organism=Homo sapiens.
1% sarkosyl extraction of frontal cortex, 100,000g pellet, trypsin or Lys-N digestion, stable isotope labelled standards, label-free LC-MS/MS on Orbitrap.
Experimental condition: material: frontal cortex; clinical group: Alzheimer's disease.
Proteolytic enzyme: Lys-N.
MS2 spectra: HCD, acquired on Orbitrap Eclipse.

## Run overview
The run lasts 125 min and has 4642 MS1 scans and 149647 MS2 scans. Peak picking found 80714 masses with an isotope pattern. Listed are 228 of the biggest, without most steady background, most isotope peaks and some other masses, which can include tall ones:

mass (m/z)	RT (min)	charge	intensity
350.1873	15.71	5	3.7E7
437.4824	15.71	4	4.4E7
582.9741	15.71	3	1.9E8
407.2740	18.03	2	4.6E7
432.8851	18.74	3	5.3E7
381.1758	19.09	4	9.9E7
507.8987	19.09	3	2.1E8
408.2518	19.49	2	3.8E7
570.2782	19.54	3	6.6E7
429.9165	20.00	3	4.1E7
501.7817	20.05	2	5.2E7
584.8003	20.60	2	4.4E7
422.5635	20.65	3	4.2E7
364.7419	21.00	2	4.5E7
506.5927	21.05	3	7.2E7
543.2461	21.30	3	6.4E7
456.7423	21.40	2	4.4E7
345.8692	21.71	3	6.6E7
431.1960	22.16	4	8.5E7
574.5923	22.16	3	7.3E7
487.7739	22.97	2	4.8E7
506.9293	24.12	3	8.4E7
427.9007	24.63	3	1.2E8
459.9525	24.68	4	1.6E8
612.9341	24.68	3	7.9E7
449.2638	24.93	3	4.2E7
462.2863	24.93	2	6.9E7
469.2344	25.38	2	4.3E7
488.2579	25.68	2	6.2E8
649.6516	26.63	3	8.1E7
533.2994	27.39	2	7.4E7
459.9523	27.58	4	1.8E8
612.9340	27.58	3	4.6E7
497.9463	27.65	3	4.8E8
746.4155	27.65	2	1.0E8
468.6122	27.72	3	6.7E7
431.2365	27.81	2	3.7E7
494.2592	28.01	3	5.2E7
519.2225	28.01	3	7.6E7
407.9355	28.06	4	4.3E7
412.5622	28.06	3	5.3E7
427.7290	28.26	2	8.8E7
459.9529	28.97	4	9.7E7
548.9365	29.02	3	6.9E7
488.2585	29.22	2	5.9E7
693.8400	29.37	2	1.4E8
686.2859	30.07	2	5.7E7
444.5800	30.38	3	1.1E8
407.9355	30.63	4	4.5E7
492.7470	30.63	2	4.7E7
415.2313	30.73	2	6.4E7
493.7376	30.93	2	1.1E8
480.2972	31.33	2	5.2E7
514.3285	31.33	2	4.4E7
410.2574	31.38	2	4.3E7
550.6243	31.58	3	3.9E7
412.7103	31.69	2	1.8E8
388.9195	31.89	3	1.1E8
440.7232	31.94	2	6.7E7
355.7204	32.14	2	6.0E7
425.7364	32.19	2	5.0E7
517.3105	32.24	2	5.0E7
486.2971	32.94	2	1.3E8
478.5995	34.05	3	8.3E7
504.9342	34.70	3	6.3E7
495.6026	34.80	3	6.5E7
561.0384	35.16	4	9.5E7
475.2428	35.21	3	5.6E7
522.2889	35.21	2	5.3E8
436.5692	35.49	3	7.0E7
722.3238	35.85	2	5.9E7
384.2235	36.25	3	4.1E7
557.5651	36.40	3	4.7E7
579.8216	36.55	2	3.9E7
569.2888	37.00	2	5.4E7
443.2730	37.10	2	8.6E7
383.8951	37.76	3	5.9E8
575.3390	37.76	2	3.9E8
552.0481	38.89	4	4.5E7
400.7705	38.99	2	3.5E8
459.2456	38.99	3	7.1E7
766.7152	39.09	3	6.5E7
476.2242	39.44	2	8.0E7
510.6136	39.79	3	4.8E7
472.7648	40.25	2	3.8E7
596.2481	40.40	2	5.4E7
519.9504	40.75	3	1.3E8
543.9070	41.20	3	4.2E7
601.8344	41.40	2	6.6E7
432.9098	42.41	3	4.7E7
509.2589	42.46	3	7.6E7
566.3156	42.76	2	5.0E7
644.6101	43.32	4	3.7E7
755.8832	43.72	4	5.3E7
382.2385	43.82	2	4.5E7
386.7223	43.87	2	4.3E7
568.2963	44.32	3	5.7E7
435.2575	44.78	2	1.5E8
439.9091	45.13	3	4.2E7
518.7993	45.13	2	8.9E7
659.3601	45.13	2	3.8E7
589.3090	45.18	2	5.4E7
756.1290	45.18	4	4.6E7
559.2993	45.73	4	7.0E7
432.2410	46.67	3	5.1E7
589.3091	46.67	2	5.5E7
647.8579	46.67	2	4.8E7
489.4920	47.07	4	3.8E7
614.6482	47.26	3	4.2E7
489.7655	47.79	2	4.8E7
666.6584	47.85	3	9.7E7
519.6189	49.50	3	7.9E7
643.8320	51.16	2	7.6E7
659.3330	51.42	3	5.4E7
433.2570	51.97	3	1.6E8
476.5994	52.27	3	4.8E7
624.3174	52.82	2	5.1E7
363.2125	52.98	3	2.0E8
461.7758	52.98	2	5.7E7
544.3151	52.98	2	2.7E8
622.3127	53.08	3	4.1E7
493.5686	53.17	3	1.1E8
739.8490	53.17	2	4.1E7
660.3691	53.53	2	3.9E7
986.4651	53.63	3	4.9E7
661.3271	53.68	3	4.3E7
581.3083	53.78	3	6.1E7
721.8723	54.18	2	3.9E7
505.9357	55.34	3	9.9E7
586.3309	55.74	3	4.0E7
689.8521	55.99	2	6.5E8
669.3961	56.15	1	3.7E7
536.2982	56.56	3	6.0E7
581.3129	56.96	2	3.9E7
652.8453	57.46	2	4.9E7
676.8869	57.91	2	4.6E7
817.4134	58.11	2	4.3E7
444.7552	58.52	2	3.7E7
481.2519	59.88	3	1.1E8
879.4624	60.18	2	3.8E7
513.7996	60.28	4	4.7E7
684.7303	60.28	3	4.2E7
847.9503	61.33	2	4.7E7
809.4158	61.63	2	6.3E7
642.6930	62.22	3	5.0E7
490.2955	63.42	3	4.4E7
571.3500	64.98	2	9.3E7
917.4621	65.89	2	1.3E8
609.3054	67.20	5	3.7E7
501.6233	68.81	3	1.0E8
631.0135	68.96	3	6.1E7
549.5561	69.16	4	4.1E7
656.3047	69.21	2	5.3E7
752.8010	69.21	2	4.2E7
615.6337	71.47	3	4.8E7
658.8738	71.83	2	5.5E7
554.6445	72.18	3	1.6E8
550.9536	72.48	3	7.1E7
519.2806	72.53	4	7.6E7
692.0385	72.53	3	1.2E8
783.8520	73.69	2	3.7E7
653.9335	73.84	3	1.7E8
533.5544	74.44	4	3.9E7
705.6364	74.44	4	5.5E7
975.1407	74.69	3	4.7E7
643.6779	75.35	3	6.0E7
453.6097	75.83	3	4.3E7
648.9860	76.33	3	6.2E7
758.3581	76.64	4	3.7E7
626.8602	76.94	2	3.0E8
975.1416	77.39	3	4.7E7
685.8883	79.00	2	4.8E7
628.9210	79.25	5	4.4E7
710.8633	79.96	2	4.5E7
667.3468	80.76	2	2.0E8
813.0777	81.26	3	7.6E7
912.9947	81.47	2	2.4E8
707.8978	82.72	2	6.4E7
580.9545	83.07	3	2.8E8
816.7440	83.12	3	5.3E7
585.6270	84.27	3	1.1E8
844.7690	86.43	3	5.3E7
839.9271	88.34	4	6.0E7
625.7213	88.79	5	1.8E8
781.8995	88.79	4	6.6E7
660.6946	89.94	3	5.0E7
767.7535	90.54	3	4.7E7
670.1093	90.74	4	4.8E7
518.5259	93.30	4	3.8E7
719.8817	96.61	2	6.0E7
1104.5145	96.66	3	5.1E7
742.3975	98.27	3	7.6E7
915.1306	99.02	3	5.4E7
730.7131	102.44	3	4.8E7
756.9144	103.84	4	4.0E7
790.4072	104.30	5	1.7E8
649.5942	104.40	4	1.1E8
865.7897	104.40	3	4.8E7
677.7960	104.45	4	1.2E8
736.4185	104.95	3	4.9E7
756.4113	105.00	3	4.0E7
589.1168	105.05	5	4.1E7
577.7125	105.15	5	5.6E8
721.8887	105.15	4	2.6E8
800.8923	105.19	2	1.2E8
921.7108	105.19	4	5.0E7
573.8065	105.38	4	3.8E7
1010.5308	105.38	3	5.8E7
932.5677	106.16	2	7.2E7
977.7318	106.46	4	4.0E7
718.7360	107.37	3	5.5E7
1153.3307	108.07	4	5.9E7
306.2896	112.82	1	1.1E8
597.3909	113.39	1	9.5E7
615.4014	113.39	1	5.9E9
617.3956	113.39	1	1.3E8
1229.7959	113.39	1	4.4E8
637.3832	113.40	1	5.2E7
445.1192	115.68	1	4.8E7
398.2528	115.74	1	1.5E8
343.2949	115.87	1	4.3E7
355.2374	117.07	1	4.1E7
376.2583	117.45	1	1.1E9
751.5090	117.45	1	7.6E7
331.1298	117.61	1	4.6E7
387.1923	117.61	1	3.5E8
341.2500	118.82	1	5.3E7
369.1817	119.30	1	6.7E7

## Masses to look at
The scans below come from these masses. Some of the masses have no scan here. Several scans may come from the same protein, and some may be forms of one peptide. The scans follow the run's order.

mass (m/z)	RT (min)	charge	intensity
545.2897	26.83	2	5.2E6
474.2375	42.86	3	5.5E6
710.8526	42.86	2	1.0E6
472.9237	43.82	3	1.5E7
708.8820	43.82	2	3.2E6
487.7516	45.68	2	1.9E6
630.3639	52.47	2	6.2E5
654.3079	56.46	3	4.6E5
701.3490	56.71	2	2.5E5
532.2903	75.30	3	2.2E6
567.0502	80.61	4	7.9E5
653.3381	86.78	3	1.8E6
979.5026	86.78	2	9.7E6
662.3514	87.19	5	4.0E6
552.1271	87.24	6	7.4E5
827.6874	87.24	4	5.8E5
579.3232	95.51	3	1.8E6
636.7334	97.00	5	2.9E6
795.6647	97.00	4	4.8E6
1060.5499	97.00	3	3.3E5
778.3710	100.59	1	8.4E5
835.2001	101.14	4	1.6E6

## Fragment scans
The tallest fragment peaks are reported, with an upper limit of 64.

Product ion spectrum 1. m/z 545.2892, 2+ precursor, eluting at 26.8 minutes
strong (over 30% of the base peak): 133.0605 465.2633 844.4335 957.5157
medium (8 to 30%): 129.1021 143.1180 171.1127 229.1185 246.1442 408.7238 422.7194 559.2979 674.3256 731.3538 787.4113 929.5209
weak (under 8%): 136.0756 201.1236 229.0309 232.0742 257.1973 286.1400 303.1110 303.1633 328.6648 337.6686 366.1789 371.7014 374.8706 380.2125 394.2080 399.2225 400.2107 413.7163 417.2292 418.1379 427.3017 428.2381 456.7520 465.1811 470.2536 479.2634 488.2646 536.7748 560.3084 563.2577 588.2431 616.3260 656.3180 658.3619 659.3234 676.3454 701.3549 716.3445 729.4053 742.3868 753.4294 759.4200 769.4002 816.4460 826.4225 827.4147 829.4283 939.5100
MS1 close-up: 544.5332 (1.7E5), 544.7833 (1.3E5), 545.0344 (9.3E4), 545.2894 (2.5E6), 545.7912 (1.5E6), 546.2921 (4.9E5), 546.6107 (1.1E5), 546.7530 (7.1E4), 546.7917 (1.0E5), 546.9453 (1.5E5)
Leading candidate: KKC(+57.02)AADLGLN
Confidence: very high, 99%
Protein: Adenosine 5'-monophosphoramidase HINT1 (HINT1, P49773)
Peak identities:
| m/z | ion |
|---|---|
| 133.0605 | y1 |
| 143.1180 | int. LG-CO |
| 171.1127 | int. LG |
| 229.1185 | y2-NH3 |
| 232.0742 | int. C(+57.02)A |
| 246.1442 | y2 |
| 257.1973 | b2 |
| 286.1400 | y3-NH3 |
| 303.1110 | int. C(+57.02)AA |
| 303.1633 | y3 |
| 328.6648 | b6-H2O++ |
| 337.6686 | b6++ |
| 394.2080 | b7++ |
| 399.2225 | b3-H2O |
| 413.7163 | b8-H2O++ |
| 417.2292 | b3 |
| 418.1379 | int. C(+57.02)AAD |
| 422.7194 | b8++ |
| 470.2536 | b4-H2O |
| 479.2634 | b9++ |
| 488.2646 | b4 |
| 536.7748 | precursor-NH3++ |
| 559.2979 | b5 |
| 656.3180 | b6-H2O |
| 674.3256 | b6 |
| 759.4200 | a7 |
| 769.4002 | b7-H2O |
| 787.4113 | b7 |
| 826.4225 | b8-H2O |
| 827.4147 | b8-NH3 |
| 844.4335 | b8 |
| 929.5209 | a9 |
| 939.5100 | b9-H2O |
| 957.5157 | b9 |

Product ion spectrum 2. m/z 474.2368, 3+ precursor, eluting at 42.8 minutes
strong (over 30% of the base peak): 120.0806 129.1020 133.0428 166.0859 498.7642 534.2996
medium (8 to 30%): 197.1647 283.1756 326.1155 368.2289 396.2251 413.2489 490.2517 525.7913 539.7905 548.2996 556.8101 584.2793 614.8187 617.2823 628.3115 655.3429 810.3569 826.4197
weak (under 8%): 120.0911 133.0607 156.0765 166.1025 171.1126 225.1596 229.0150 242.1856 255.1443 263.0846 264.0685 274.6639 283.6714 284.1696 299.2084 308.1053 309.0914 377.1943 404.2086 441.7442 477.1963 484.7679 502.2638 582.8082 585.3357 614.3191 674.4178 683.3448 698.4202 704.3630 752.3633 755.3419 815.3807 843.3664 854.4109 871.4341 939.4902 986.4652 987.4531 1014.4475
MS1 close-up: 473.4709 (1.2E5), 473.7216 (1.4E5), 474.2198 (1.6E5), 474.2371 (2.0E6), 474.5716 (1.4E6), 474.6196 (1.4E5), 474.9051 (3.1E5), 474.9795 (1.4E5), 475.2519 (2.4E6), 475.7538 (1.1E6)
Leading candidate: KLGNPTDRNVC(+57.02)F
Confidence: very high, 99%
Protein: Vesicle-associated membrane protein-associated protein B/C (VAPB, O95292)
Peak identities:
| m/z | ion |
|---|---|
| 120.0806 | imm F |
| 133.0428 | imm C(cam) |
| 166.0859 | y1 |
| 171.1126 | int. LG |
| 225.1596 | b2-NH3 |
| 242.1856 | b2 |
| 299.2084 | b3 |
| 308.1053 | y2-H2O |
| 326.1155 | y2 |
| 396.2251 | b4-NH3 |
| 413.2489 | b4 |
| 441.7442 | b8++ |
| 490.2517 | b9-NH3++ |
| 498.7642 | b9++ |
| 539.7905 | b10-NH3++ |
| 548.2996 | b10++ |
| 584.2793 | int. PTDRN |
| 628.3115 | b11++ |
| 683.3448 | int. PTDRNV |
| 810.3569 | y6 |

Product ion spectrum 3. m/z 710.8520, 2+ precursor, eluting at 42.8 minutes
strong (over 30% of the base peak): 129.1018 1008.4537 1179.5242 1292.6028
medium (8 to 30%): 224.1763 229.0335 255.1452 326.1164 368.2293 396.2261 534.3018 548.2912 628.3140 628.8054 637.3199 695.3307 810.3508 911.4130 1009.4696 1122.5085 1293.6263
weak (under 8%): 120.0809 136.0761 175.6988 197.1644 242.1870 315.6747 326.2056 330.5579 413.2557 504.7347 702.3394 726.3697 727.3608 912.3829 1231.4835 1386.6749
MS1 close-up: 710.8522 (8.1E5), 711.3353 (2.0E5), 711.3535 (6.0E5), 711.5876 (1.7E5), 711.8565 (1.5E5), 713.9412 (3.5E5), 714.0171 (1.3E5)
The same neutral mass as scan 2, in a different charge state and at about the same time. Recurring here: that scan's b2, b4, b10++, b11++, y2 and y6.
Leading candidate: KLGNPTDRNVC(+57.02)F
Confidence: very high, 99%
Protein: Vesicle-associated membrane protein-associated protein B/C (VAPB, O95292)
Peak identities:
| m/z | ion |
|---|---|
| 120.0809 | imm F |
| 224.1763 | b2-H2O |
| 242.1870 | b2 |
| 326.1164 | y2 |
| 396.2261 | b4-NH3 |
| 413.2557 | b4 |
| 504.7347 | y8++ |
| 548.2912 | b10++ |
| 628.3140 | b11++ |
| 695.3307 | y5 |
| 702.3394 | precursor-NH3++ |
| 726.3697 | b7 |
| 810.3508 | y6 |
| 911.4130 | y7 |
| 1008.4537 | y8 |
| 1122.5085 | y9 |
| 1179.5242 | y10 |
| 1292.6028 | y11 |

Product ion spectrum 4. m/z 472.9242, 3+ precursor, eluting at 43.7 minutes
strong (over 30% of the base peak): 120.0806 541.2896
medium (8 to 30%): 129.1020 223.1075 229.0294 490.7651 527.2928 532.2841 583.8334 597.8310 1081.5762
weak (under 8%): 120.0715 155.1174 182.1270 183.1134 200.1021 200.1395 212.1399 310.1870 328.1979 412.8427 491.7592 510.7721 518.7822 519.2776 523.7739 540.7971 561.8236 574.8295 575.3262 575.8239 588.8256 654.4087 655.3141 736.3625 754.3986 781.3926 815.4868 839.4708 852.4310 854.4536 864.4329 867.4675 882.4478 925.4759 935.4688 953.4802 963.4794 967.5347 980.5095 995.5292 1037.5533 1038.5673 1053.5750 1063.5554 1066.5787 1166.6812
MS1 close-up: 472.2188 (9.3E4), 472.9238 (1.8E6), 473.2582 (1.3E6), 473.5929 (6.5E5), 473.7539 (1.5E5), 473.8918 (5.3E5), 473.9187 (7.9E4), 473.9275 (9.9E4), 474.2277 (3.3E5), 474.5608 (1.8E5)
Leading candidate: KAQVARPGGDTIFG
Confidence: high, 90%
Protein: Adenosine 5'-monophosphoramidase HINT1 (HINT1, P49773)
Peak identities:
| m/z | ion |
|---|---|
| 120.0806 | imm F |
| 182.1270 | b2-H2O |
| 183.1134 | b2-NH3 |
| 200.1021 | int. AQ |
| 200.1395 | b2 |
| 223.1075 | y2 |
| 310.1870 | b3-H2O |
| 328.1979 | b3 |
| 490.7651 | b10++ |
| 532.2841 | b11-H2O++ |
| 541.2896 | b11++ |
| 588.8256 | b12-H2O++ |
| 597.8310 | b12++ |
| 654.4087 | b6 |
| 1053.5750 | a11 |
| 1063.5554 | b11-H2O |
| 1081.5762 | b11 |

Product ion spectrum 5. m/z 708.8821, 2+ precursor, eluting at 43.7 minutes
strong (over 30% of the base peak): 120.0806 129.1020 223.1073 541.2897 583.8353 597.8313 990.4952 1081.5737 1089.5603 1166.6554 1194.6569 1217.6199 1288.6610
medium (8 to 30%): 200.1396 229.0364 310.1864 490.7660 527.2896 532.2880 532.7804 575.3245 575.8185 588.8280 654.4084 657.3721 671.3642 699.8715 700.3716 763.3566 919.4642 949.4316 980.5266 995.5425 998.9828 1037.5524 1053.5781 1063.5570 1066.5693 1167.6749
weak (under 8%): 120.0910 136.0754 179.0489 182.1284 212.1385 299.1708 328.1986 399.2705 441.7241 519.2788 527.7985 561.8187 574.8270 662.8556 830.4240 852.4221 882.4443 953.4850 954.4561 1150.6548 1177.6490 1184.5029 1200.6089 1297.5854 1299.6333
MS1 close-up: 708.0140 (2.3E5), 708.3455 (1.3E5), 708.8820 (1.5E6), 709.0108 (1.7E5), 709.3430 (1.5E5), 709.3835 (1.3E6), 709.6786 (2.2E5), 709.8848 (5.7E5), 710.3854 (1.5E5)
The same neutral mass as scan 4, at another charge and at about the same time. Recurring here: that scan's b2, b3, b6, b10++, b11, b11++, b12++ and y2.
Leading candidate: KAQVARPGGDTIFG
Confidence: very high, 99%
Protein: Adenosine 5'-monophosphoramidase HINT1 (HINT1, P49773)
Peak identities:
| m/z | ion |
|---|---|
| 120.0806 | imm F |
| 182.1284 | b2-H2O |
| 200.1396 | b2 |
| 223.1073 | y2 |
| 299.1708 | int. AQV |
| 310.1864 | b3-H2O |
| 328.1986 | b3 |
| 490.7660 | b10++ |
| 532.2880 | b11-H2O++ |
| 532.7804 | b11-NH3++ |
| 541.2897 | b11++ |
| 588.8280 | b12-H2O++ |
| 597.8313 | b12++ |
| 654.4084 | b6 |
| 662.8556 | b13-NH3++ |
| 671.3642 | b13++ |
| 699.8715 | precursor-H2O++ |
| 700.3716 | precursor-NH3++ |
| 763.3566 | y8 |
| 919.4642 | y9 |
| 980.5266 | b10 |
| 990.4952 | y10 |
| 1053.5781 | a11 |
| 1063.5570 | b11-H2O |
| 1081.5737 | b11 |
| 1089.5603 | y11 |
| 1166.6554 | a12 |
| 1194.6569 | b12 |
| 1200.6089 | y12-NH3 |
| 1217.6199 | y12 |
| 1288.6610 | y13 |

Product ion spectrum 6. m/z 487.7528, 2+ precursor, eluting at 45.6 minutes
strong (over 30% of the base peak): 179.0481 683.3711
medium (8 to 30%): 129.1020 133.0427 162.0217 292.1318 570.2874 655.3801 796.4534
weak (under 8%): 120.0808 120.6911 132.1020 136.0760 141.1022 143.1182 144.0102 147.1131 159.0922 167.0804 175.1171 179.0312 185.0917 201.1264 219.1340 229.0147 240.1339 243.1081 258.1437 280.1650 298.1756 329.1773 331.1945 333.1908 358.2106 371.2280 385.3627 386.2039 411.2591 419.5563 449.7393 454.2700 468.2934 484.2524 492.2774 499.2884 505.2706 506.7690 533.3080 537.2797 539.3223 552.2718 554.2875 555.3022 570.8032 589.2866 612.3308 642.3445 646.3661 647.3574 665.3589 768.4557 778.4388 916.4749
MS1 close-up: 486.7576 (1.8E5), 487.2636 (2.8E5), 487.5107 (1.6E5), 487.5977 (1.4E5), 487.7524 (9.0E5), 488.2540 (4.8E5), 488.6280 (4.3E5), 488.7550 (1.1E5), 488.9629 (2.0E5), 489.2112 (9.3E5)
Leading candidate: KEGAPSLLC(+57.02)
Confidence: very high, 99%
Protein: Neurochondrin (NCDN, Q9UBB6)
Peak identities:
| m/z | ion |
|---|---|
| 133.0427 | imm C(cam) |
| 179.0481 | y1 |
| 185.0917 | b4-NH3++ |
| 240.1339 | b2-H2O |
| 258.1437 | b2 |
| 280.1650 | int. PSL-H2O |
| 292.1318 | y2 |
| 298.1756 | int. PSL |
| 358.2106 | a4 |
| 386.2039 | b4 |
| 411.2591 | int. PSLL |
| 552.2718 | b6-H2O |
| 570.2874 | b6 |
| 655.3801 | a7 |
| 665.3589 | b7-H2O |
| 683.3711 | b7 |
| 768.4557 | a8 |
| 778.4388 | b8-H2O |
| 796.4534 | b8 |

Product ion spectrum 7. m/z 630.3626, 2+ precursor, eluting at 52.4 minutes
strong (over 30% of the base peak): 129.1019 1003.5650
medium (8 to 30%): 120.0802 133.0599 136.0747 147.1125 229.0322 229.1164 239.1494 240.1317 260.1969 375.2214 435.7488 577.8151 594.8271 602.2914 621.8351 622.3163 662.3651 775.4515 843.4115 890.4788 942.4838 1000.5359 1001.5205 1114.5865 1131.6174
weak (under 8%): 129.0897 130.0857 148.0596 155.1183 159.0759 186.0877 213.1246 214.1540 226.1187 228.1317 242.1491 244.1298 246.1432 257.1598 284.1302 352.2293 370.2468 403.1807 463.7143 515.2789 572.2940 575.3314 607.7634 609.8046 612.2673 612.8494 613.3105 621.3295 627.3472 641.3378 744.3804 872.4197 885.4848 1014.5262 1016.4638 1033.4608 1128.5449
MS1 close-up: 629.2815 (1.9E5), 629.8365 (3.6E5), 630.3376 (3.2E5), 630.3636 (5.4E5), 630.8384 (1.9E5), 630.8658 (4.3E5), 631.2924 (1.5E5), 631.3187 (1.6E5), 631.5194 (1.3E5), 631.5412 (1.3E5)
Leading candidate: KQIDLSTVDLK
Confidence: very high, 99%
Protein: Mesencephalic astrocyte-derived neurotrophic factor (MANF, P55145)
Peak identities:
| m/z | ion |
|---|---|
| 129.1019 | y1-H2O |
| 130.0857 | y1-NH3 |
| 147.1125 | y1 |
| 239.1494 | b2-H2O |
| 240.1317 | b2-NH3 |
| 257.1598 | b2 |
| 260.1969 | y2 |
| 352.2293 | b3-H2O |
| 370.2468 | b3 |
| 375.2214 | y3 |
| 403.1807 | int. STVD |
| 575.3314 | y5 |
| 662.3651 | y6 |
| 775.4515 | y7 |
| 890.4788 | y8 |
| 1000.5359 | b9 |
| 1003.5650 | y9 |
| 1114.5865 | y10-NH3 |
| 1131.6174 | y10 |

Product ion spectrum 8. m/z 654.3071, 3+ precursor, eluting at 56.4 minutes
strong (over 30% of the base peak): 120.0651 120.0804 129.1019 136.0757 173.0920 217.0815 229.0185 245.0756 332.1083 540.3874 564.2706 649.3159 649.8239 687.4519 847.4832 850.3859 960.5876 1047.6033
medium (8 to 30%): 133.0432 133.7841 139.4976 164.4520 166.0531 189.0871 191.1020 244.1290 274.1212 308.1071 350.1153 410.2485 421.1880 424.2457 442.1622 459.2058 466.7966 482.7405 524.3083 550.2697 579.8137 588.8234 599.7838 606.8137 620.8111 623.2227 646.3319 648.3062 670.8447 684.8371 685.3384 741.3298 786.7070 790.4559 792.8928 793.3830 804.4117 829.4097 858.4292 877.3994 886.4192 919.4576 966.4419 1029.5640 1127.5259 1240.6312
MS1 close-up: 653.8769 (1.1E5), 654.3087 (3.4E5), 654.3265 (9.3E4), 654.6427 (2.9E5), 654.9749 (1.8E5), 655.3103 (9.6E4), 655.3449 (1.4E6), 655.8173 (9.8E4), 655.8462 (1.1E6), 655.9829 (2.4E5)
Leading candidate: KENRLC(+57.02)YYIGATDDAAT
Confidence: very high, 99%
Protein: Mesencephalic astrocyte-derived neurotrophic factor (MANF, P55145)
Peak identities:
| m/z | ion |
|---|---|
| 120.0651 | y1 |
| 133.0432 | imm C(cam) |
| 136.0757 | imm Y |
| 173.0920 | y2-H2O |
| 191.1020 | y2 |
| 244.1290 | y3-H2O |
| 332.1083 | int. TDD |
| 482.7405 | b7++ |
| 564.2706 | b8++ |
| 620.8111 | b9++ |
| 648.3062 | precursor-H2O+++ |
| 649.3159 | b10++ |
| 684.8371 | b11++ |
| 685.3384 | b11++ 13C |
| 792.8928 | b13++ |
| 850.3859 | b14++ |
| 877.3994 | b15-NH3++ |
| 1127.5259 | b8 |
| 1240.6312 | b9 |

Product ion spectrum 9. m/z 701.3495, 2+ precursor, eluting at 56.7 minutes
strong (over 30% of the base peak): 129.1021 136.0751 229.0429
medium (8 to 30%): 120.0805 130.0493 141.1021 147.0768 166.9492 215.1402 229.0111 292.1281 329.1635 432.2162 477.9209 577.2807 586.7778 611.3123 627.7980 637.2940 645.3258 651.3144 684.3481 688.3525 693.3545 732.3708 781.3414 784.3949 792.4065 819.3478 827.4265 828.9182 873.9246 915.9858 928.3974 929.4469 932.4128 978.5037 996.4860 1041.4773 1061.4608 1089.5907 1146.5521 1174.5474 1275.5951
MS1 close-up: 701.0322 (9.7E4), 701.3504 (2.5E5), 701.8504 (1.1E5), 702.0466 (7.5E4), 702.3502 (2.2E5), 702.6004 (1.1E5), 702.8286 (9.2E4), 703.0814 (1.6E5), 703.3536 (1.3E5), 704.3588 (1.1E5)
Leading candidate: no confident match

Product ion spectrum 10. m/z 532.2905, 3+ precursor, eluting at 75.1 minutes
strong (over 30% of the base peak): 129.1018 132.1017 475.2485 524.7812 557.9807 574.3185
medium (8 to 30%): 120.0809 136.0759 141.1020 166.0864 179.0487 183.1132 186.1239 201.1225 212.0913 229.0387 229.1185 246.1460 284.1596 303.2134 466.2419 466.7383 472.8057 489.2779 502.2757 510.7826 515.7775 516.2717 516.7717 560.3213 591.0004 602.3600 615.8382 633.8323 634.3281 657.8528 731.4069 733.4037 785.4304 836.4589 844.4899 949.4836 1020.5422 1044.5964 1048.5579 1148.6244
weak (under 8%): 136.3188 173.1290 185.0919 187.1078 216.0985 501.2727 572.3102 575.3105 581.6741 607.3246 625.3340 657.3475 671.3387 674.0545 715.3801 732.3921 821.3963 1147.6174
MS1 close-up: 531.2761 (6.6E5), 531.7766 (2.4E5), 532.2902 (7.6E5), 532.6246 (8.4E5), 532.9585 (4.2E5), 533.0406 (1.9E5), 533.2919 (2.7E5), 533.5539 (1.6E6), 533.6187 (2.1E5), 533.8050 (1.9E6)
Leading candidate: KFRGPFTDVVTTNL
Confidence: high, 90%
Protein: Vesicle-associated membrane protein-associated protein B/C (VAPB, O95292)
Peak identities:
| m/z | ion |
|---|---|
| 120.0809 | imm F |
| 132.1017 | y1 |
| 173.1290 | int. VT-CO |
| 183.1132 | int. VT-H2O |
| 201.1225 | int. VT |
| 216.0985 | int. TN |
| 229.1185 | y2-NH3 |
| 246.1460 | y2 |
| 466.2419 | b8-H2O++ |
| 466.7383 | b8-NH3++ |
| 475.2485 | b8++ |
| 515.7775 | b9-H2O++ |
| 516.2717 | b9-NH3++ |
| 524.7812 | b9++ |
| 574.3185 | b10++ |
| 615.8382 | b11-H2O++ |
| 732.3921 | b13++ |
| 733.4037 | b6 |
| 949.4836 | b8 |
| 1048.5579 | b9 |
| 1147.6174 | b10 |

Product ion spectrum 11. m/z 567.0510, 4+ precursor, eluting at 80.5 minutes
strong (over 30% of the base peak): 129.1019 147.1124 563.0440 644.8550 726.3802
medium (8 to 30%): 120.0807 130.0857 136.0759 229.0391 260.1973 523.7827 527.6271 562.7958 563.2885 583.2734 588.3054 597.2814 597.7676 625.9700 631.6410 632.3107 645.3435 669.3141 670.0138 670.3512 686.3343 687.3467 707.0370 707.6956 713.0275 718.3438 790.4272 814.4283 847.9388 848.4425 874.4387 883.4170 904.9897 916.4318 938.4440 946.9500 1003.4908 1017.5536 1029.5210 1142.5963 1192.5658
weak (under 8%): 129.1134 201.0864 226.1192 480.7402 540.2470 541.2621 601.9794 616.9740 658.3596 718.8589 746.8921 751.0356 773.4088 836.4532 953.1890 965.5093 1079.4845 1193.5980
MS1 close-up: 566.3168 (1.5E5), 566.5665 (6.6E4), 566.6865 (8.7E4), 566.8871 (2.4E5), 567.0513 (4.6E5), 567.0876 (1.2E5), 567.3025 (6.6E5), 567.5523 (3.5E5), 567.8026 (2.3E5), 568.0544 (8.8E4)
Leading candidate: KEAELDKYLEC(+57.02)RVEEIIK
Confidence: very high, 99%
Protein: Protein phosphatase 1A (PPM1A, P35813)
Peak identities:
| m/z | ion |
|---|---|
| 129.1019 | y1-H2O |
| 129.1134 | imm R |
| 130.0857 | y1-NH3 |
| 136.0759 | imm Y |
| 147.1124 | y1 |
| 201.0864 | int. EA |
| 260.1973 | y2 |
| 480.7402 | b8-NH3++ |
| 523.7827 | y8++ |
| 562.7958 | precursor-NH3++++ |
| 563.0440 | precursor-NH3++++ 13C |
| 588.3054 | y9++ |
| 631.6410 | b15+++ |
| 644.8550 | y10++ |
| 669.3141 | b6-NH3 |
| 670.0138 | y16+++ |
| 670.3512 | y16+++ 13C |
| 686.3343 | b6 |
| 707.0370 | b17+++ |
| 713.0275 | y17+++ |
| 726.3802 | y11++ |
| 790.4272 | y12++ |
| 814.4283 | b7 |
| 847.9388 | y13++ |
| 848.4425 | y13++ 13C |
| 938.4440 | b15-NH3++ |
| 946.9500 | b15++ |
| 1003.4908 | b16++ |
| 1029.5210 | y8-NH3 |

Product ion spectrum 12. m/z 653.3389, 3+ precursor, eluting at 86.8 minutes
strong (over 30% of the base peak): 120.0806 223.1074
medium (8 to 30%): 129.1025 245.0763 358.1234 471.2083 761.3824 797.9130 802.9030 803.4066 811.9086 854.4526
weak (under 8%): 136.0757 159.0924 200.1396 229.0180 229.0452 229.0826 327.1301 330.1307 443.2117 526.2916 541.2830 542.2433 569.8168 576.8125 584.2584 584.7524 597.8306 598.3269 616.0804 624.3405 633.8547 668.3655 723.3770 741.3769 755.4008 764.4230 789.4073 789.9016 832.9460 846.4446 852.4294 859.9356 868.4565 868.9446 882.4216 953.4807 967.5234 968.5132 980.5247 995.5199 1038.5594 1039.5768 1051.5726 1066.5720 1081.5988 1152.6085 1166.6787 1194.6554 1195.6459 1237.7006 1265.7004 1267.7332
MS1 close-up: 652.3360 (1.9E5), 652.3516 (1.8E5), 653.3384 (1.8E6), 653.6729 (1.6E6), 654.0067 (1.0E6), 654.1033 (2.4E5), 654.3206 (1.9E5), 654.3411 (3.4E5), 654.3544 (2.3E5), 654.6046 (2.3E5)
Against scan 4, this peptide measures about 541.24 Da heavier. Recurring here: that scan's y2. Shifted by that mass, divided by the ion's charge: scan 4's b2 to 741.3769 (b7 here), b6 to 1195.6459 (b11 here), b10++ to 761.3824 (b15++ here), b11++ to 811.9086 (b16++ here), b12++ to 868.4565 (b17++ here).
Leading candidate: (+42.01)-ADEIAKAQVARPGGDTIFG
Confidence: very high, 99%
Protein: Adenosine 5'-monophosphoramidase HINT1 (HINT1, P49773)
Peak identities:
| m/z | ion |
|---|---|
| 120.0806 | imm F |
| 200.1396 | int. AK |
| 223.1074 | y2 |
| 229.0826 | b2 |
| 245.0763 | int. DE |
| 327.1301 | int. PGGD |
| 330.1307 | a3 |
| 358.1234 | b3 |
| 443.2117 | a4 |
| 471.2083 | b4 |
| 542.2433 | b5 |
| 598.3269 | b11++ |
| 723.3770 | b7-H2O |
| 741.3769 | b7 |
| 761.3824 | b15++ |
| 802.9030 | b16-H2O++ |
| 803.4066 | b16-NH3++ |
| 811.9086 | b16++ |
| 859.9356 | b17-NH3++ |
| 868.4565 | b17++ |
| 968.5132 | b9 |
| 1195.6459 | b11 |

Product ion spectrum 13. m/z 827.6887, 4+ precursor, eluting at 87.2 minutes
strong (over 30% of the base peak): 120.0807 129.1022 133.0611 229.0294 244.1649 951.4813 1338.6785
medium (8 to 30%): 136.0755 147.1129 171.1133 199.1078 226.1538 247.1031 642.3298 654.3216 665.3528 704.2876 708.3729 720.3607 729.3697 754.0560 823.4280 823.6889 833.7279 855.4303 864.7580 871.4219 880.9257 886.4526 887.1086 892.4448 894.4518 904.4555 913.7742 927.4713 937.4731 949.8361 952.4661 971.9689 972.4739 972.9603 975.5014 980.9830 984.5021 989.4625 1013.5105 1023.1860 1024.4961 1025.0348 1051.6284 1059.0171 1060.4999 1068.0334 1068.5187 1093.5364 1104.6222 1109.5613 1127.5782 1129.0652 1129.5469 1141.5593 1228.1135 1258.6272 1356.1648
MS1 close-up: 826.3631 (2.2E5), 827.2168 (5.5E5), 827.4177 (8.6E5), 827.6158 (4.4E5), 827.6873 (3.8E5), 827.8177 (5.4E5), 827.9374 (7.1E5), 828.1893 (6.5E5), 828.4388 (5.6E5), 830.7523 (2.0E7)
Leading candidate: KIIFEDDRC(+57.02)LAFHDISPQAPTHFLVIPK
Confidence: high, 90%
Protein: Adenosine 5'-monophosphoramidase HINT1 (HINT1, P49773)
Peak identities:
| m/z | ion |
|---|---|
| 120.0807 | imm F |
| 129.1022 | y1-H2O |
| 147.1129 | y1 |
| 226.1538 | y2-H2O |
| 244.1649 | y2 |
| 654.3216 | b16+++ |
| 729.3697 | b18+++ |
| 823.4280 | precursor-NH3++++ |
| 864.7580 | b22+++ |
| 880.9257 | b14++ |
| 913.7742 | b23+++ |
| 937.4731 | b15++ |
| 951.4813 | b24+++ |
| 971.9689 | b16-H2O++ |
| 972.4739 | b16-NH3++ |
| 980.9830 | b16++ |
| 984.5021 | b25+++ |
| 1051.6284 | y9 |
| 1093.5364 | b18++ |
| 1129.0652 | b19++ |
| 1228.1135 | b21++ |

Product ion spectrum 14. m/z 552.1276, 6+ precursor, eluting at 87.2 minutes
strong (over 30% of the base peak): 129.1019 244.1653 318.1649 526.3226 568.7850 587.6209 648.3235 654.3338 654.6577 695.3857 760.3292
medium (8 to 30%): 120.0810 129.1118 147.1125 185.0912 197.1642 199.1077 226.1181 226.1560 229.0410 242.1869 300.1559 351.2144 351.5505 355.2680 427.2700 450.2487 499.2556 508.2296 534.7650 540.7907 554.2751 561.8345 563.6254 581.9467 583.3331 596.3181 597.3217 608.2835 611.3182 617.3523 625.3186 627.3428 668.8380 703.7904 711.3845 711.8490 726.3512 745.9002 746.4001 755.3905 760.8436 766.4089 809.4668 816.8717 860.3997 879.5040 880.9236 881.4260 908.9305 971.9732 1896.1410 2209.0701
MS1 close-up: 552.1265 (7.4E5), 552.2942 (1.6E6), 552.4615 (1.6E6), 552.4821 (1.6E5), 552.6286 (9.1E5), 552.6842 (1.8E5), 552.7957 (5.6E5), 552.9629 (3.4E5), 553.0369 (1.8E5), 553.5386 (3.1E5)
Same neutral mass as scan 13, in a different charge state and at about the same time. The peaks in common include scan 13's b14++, b16+++, y1 and y2.
Leading candidate: KIIFEDDRC(+57.02)LAFHDISPQAPTHFLVIPK
Confidence: high, 90%
Protein: Adenosine 5'-monophosphoramidase HINT1 (HINT1, P49773)
Peak identities:
| m/z | ion |
|---|---|
| 120.0810 | imm F |
| 129.1019 | y1-H2O |
| 129.1118 | imm R |
| 147.1125 | y1 |
| 226.1560 | y2-H2O |
| 242.1869 | b2 |
| 244.1653 | y2 |
| 351.2144 | y9+++ |
| 355.2680 | b3 |
| 427.2700 | y7++ |
| 526.3226 | y9++ |
| 561.8345 | y10++ |
| 587.6209 | b14+++ |
| 596.3181 | int. PTHFL |
| 617.3523 | y11-NH3++ |
| 625.3186 | b15+++ |
| 654.3338 | b16+++ |
| 695.3857 | int. PTHFLV |
| 746.4001 | b6 |
| 880.9236 | b14++ |
| 881.4260 | b14++ 13C |
| 971.9732 | b16-H2O++ |

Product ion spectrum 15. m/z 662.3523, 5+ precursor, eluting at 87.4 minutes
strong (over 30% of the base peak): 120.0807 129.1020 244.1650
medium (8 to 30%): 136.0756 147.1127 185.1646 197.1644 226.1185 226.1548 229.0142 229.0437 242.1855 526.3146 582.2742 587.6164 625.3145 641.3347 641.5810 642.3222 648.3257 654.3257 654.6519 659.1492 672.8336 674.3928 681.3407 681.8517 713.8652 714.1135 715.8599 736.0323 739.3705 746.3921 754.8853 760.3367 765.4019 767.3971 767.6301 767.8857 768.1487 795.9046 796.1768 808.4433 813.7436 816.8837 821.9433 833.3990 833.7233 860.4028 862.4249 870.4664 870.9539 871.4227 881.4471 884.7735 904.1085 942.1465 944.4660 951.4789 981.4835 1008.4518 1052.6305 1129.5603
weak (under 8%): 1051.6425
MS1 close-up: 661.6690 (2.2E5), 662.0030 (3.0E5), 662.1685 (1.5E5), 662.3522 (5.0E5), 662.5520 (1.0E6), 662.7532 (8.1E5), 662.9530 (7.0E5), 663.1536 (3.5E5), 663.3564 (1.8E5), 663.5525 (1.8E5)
The same neutral mass as scan 13, in a different charge state and at about the same time. The peaks in common include scan 13's b16+++, b24+++, y1, y2 and y9.
Leading candidate: KIIFEDDRC(+57.02)LAFHDISPQAPTHFLVIPK
Confidence: high, 90%
Protein: Adenosine 5'-monophosphoramidase HINT1 (HINT1, P49773)
Peak identities:
| m/z | ion |
|---|---|
| 120.0807 | imm F |
| 129.1020 | y1-H2O |
| 147.1127 | y1 |
| 226.1548 | y2-H2O |
| 242.1855 | b2 |
| 244.1650 | y2 |
| 526.3146 | y9++ |
| 587.6164 | b14+++ |
| 625.3145 | b15+++ |
| 654.3257 | b16+++ |
| 672.8336 | b11-NH3++ |
| 674.3928 | y12++ |
| 681.3407 | b11++ |
| 754.8853 | b12++ |
| 951.4789 | b24+++ |
| 1051.6425 | y9 |

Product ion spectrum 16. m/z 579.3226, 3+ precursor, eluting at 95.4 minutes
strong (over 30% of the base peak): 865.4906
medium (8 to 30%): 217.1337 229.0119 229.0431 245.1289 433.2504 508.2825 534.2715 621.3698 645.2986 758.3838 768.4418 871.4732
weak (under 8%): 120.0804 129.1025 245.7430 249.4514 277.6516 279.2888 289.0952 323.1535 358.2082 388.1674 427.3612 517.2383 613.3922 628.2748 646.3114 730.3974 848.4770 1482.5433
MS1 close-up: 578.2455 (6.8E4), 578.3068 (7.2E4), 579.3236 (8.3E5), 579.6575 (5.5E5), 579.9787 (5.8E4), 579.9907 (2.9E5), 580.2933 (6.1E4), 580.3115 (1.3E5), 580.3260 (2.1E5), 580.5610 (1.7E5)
Leading candidate: KEVC(+57.02)QLLPFLVRYA
Confidence: very high, 99%
Protein: Neurochondrin (NCDN, Q9UBB6)
Peak identities:
| m/z | ion |
|---|---|
| 120.0804 | imm F |
| 217.1337 | int. PF-CO |
| 245.1289 | int. PF |
| 289.0952 | int. C(+57.02)Q |
| 323.1535 | b5++ |
| 358.2082 | int. LPF |
| 433.2504 | y7++ |
| 508.2825 | y4 |
| 517.2383 | b4 |
| 621.3698 | y5 |
| 628.2748 | b5-NH3 |
| 645.2986 | b5 |
| 758.3838 | b6 |
| 768.4418 | y6 |
| 848.4770 | y7-NH3 |
| 865.4906 | y7 |
| 871.4732 | b7 |

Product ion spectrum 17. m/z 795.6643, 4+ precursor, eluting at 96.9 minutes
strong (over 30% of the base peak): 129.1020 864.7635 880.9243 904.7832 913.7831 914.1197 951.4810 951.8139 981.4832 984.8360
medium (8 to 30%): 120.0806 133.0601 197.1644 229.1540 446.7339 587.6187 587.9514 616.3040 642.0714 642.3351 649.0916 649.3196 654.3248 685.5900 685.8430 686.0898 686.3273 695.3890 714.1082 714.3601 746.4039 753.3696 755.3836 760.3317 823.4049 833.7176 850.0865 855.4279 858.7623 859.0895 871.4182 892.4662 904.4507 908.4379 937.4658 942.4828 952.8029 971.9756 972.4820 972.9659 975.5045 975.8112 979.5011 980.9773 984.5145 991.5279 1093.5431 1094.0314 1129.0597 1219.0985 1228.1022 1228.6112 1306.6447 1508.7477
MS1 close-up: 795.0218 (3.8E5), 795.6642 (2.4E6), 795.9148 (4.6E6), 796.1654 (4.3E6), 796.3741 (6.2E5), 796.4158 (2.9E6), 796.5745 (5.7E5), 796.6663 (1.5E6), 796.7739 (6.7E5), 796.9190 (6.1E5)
Against scan 14, the neutral mass is about 128.09 Da lighter. The peaks in common include that scan's b6, b14++, b14+++ and b16+++.
Leading candidate: KIIFEDDRC(+57.02)LAFHDISPQAPTHFLVIP
Confidence: very high, 99%
Protein: Adenosine 5'-monophosphoramidase HINT1 (HINT1, P49773)
Peak identities:
| m/z | ion |
|---|---|
| 120.0806 | imm F |
| 229.1540 | y2 |
| 587.6187 | b14+++ |
| 587.9514 | b14+++ 13C |
| 654.3248 | b16+++ |
| 695.3890 | int. PTHFLV |
| 746.4039 | b6 |
| 823.4049 | b13++ |
| 864.7635 | b22+++ |
| 880.9243 | b14++ |
| 913.7831 | b23+++ |
| 914.1197 | b23+++ 13C |
| 937.4658 | b15++ |
| 951.4810 | b24+++ |
| 951.8139 | b24+++ 13C |
| 971.9756 | b16-H2O++ |
| 972.4820 | b16-NH3++ |
| 980.9773 | b16++ |
| 981.4832 | b16++ 13C |
| 984.5145 | b25+++ |
| 1093.5431 | b18++ |
| 1129.0597 | b19++ |
| 1219.0985 | b21-H2O++ |
| 1228.1022 | b21++ |
| 1228.6112 | b21++ 13C |
| 1508.7477 | b12 |

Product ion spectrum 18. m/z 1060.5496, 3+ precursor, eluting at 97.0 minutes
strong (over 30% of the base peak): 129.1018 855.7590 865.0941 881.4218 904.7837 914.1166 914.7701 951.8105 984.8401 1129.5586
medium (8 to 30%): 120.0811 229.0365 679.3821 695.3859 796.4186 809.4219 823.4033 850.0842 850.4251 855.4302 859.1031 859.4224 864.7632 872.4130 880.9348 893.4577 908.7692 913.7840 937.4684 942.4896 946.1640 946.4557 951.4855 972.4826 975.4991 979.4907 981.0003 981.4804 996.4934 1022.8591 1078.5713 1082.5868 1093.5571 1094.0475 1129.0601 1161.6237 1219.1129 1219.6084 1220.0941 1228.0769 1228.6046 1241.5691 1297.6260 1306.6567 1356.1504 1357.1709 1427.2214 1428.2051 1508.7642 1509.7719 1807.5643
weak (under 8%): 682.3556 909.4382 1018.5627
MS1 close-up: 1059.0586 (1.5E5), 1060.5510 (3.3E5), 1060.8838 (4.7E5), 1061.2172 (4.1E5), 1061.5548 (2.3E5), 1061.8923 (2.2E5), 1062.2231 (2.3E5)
The same neutral mass as scan 17, in a different charge state and at about the same time. Shared peaks include scan 17's b12, b13++, b14++, b15++, b18++ and b19++.
Leading candidate: KIIFEDDRC(+57.02)LAFHDISPQAPTHFLVIP
Confidence: high, 90%
Protein: Adenosine 5'-monophosphoramidase HINT1 (HINT1, P49773)
Peak identities:
| m/z | ion |
|---|---|
| 120.0811 | imm F |
| 823.4033 | b13++ |
| 872.4130 | b14-NH3++ |
| 880.9348 | b14++ |
| 937.4684 | b15++ |
| 972.4826 | b16-NH3++ |
| 981.0003 | b16++ |
| 1093.5571 | b18++ |
| 1129.0601 | b19++ |
| 1129.5586 | b19++ 13C |
| 1219.1129 | b21-H2O++ |
| 1219.6084 | b21-NH3++ |
| 1508.7642 | b12 |
| 1509.7719 | b12 13C |

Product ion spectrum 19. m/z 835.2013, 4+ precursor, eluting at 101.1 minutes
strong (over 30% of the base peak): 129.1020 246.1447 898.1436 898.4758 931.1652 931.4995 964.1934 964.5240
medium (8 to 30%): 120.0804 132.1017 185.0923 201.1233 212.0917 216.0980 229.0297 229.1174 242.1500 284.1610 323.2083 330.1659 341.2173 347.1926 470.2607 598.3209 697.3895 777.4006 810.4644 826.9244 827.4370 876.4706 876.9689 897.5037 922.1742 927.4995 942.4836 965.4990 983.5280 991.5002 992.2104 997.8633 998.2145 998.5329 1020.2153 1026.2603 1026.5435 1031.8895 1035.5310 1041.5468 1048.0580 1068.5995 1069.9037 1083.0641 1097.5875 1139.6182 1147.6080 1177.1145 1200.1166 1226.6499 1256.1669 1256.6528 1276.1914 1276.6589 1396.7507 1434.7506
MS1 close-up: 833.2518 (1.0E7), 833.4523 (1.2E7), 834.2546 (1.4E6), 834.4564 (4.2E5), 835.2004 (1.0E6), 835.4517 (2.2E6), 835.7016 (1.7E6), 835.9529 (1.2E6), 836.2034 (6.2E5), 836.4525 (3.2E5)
Leading candidate: (+42.01)-AKVEQVLSLEPQHELKFRGPFTDVVTTNL
Confidence: very high, 99%
Protein: Vesicle-associated membrane protein-associated protein B/C (VAPB, O95292)
Peak identities:
| m/z | ion |
|---|---|
| 120.0804 | imm F |
| 132.1017 | y1 |
| 229.1174 | y2-NH3 |
| 242.1500 | b2 |
| 246.1447 | y2 |
| 323.2083 | b3-H2O |
| 330.1659 | y3-NH3 |
| 341.2173 | b3 |
| 347.1926 | y3 |
| 470.2607 | b4 |
| 598.3209 | b5 |
| 697.3895 | b6 |
| 810.4644 | b7 |
| 897.5037 | b8 |
| 898.1436 | b23+++ |
| 898.4758 | b23+++ 13C |
| 927.4995 | b16-H2O++ |
| 931.1652 | b24+++ |
| 931.4995 | b24+++ 13C |
| 964.1934 | b25+++ |
| 964.5240 | b25+++ 13C |
| 991.5002 | y9-H2O |
| 997.8633 | b26+++ |
| 1139.6182 | b10 |
| 1256.1669 | y22-NH3++ |
| 1434.7506 | y25++ |

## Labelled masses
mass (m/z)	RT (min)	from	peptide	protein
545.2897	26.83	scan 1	KKC(+57.02)AADLGLN	HINT1
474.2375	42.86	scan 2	KLGNPTDRNVC(+57.02)F	VAPB
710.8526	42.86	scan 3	KLGNPTDRNVC(+57.02)F	VAPB
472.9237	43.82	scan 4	KAQVARPGGDTIFG	HINT1
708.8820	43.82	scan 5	KAQVARPGGDTIFG	HINT1
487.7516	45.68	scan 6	KEGAPSLLC(+57.02)	NCDN
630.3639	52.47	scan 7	KQIDLSTVDLK	MANF
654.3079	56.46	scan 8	KENRLC(+57.02)YYIGATDDAAT	MANF
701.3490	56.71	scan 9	no label	-
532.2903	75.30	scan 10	KFRGPFTDVVTTNL	VAPB
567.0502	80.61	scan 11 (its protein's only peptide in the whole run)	KEAELDKYLEC(+57.02)RVEEIIK	PPM1A (rests on one peptide)
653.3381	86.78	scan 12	(+42.01)-ADEIAKAQVARPGGDTIFG	HINT1
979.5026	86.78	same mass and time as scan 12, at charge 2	(+42.01)-ADEIAKAQVARPGGDTIFG	HINT1
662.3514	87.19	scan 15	KIIFEDDRC(+57.02)LAFHDISPQAPTHFLVIPK	HINT1
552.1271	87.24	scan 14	KIIFEDDRC(+57.02)LAFHDISPQAPTHFLVIPK	HINT1
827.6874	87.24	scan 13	KIIFEDDRC(+57.02)LAFHDISPQAPTHFLVIPK	HINT1
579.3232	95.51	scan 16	KEVC(+57.02)QLLPFLVRYA	NCDN
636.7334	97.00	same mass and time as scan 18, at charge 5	KIIFEDDRC(+57.02)LAFHDISPQAPTHFLVIP	HINT1
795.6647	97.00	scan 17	KIIFEDDRC(+57.02)LAFHDISPQAPTHFLVIP	HINT1
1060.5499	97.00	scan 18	KIIFEDDRC(+57.02)LAFHDISPQAPTHFLVIP	HINT1
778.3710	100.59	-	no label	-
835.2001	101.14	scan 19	(+42.01)-AKVEQVLSLEPQHELKFRGPFTDVVTTNL	VAPB

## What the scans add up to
- Scans 1, 4, 5, 12, 13, 14, 15, 17 and 18: 5 peptides of Adenosine 5'-monophosphoramidase HINT1 (HINT1, P49773). These scans cover residues 2-20, 30-57 and 82-91 of its 126 residues.
- Scans 2, 3, 10 and 19: 3 peptides of Vesicle-associated membrane protein-associated protein B/C (VAPB, O95292). These scans cover residues 2-42 of its 243 residues.
- Scans 6 and 16: 2 peptides of Neurochondrin (NCDN, Q9UBB6). These scans cover residues 412-425 and 483-491 of its 729 residues.
- Scans 7 and 8: 2 peptides of Mesencephalic astrocyte-derived neurotrophic factor (MANF, P55145). These scans cover residues 70-86 and 123-133 of its 182 residues.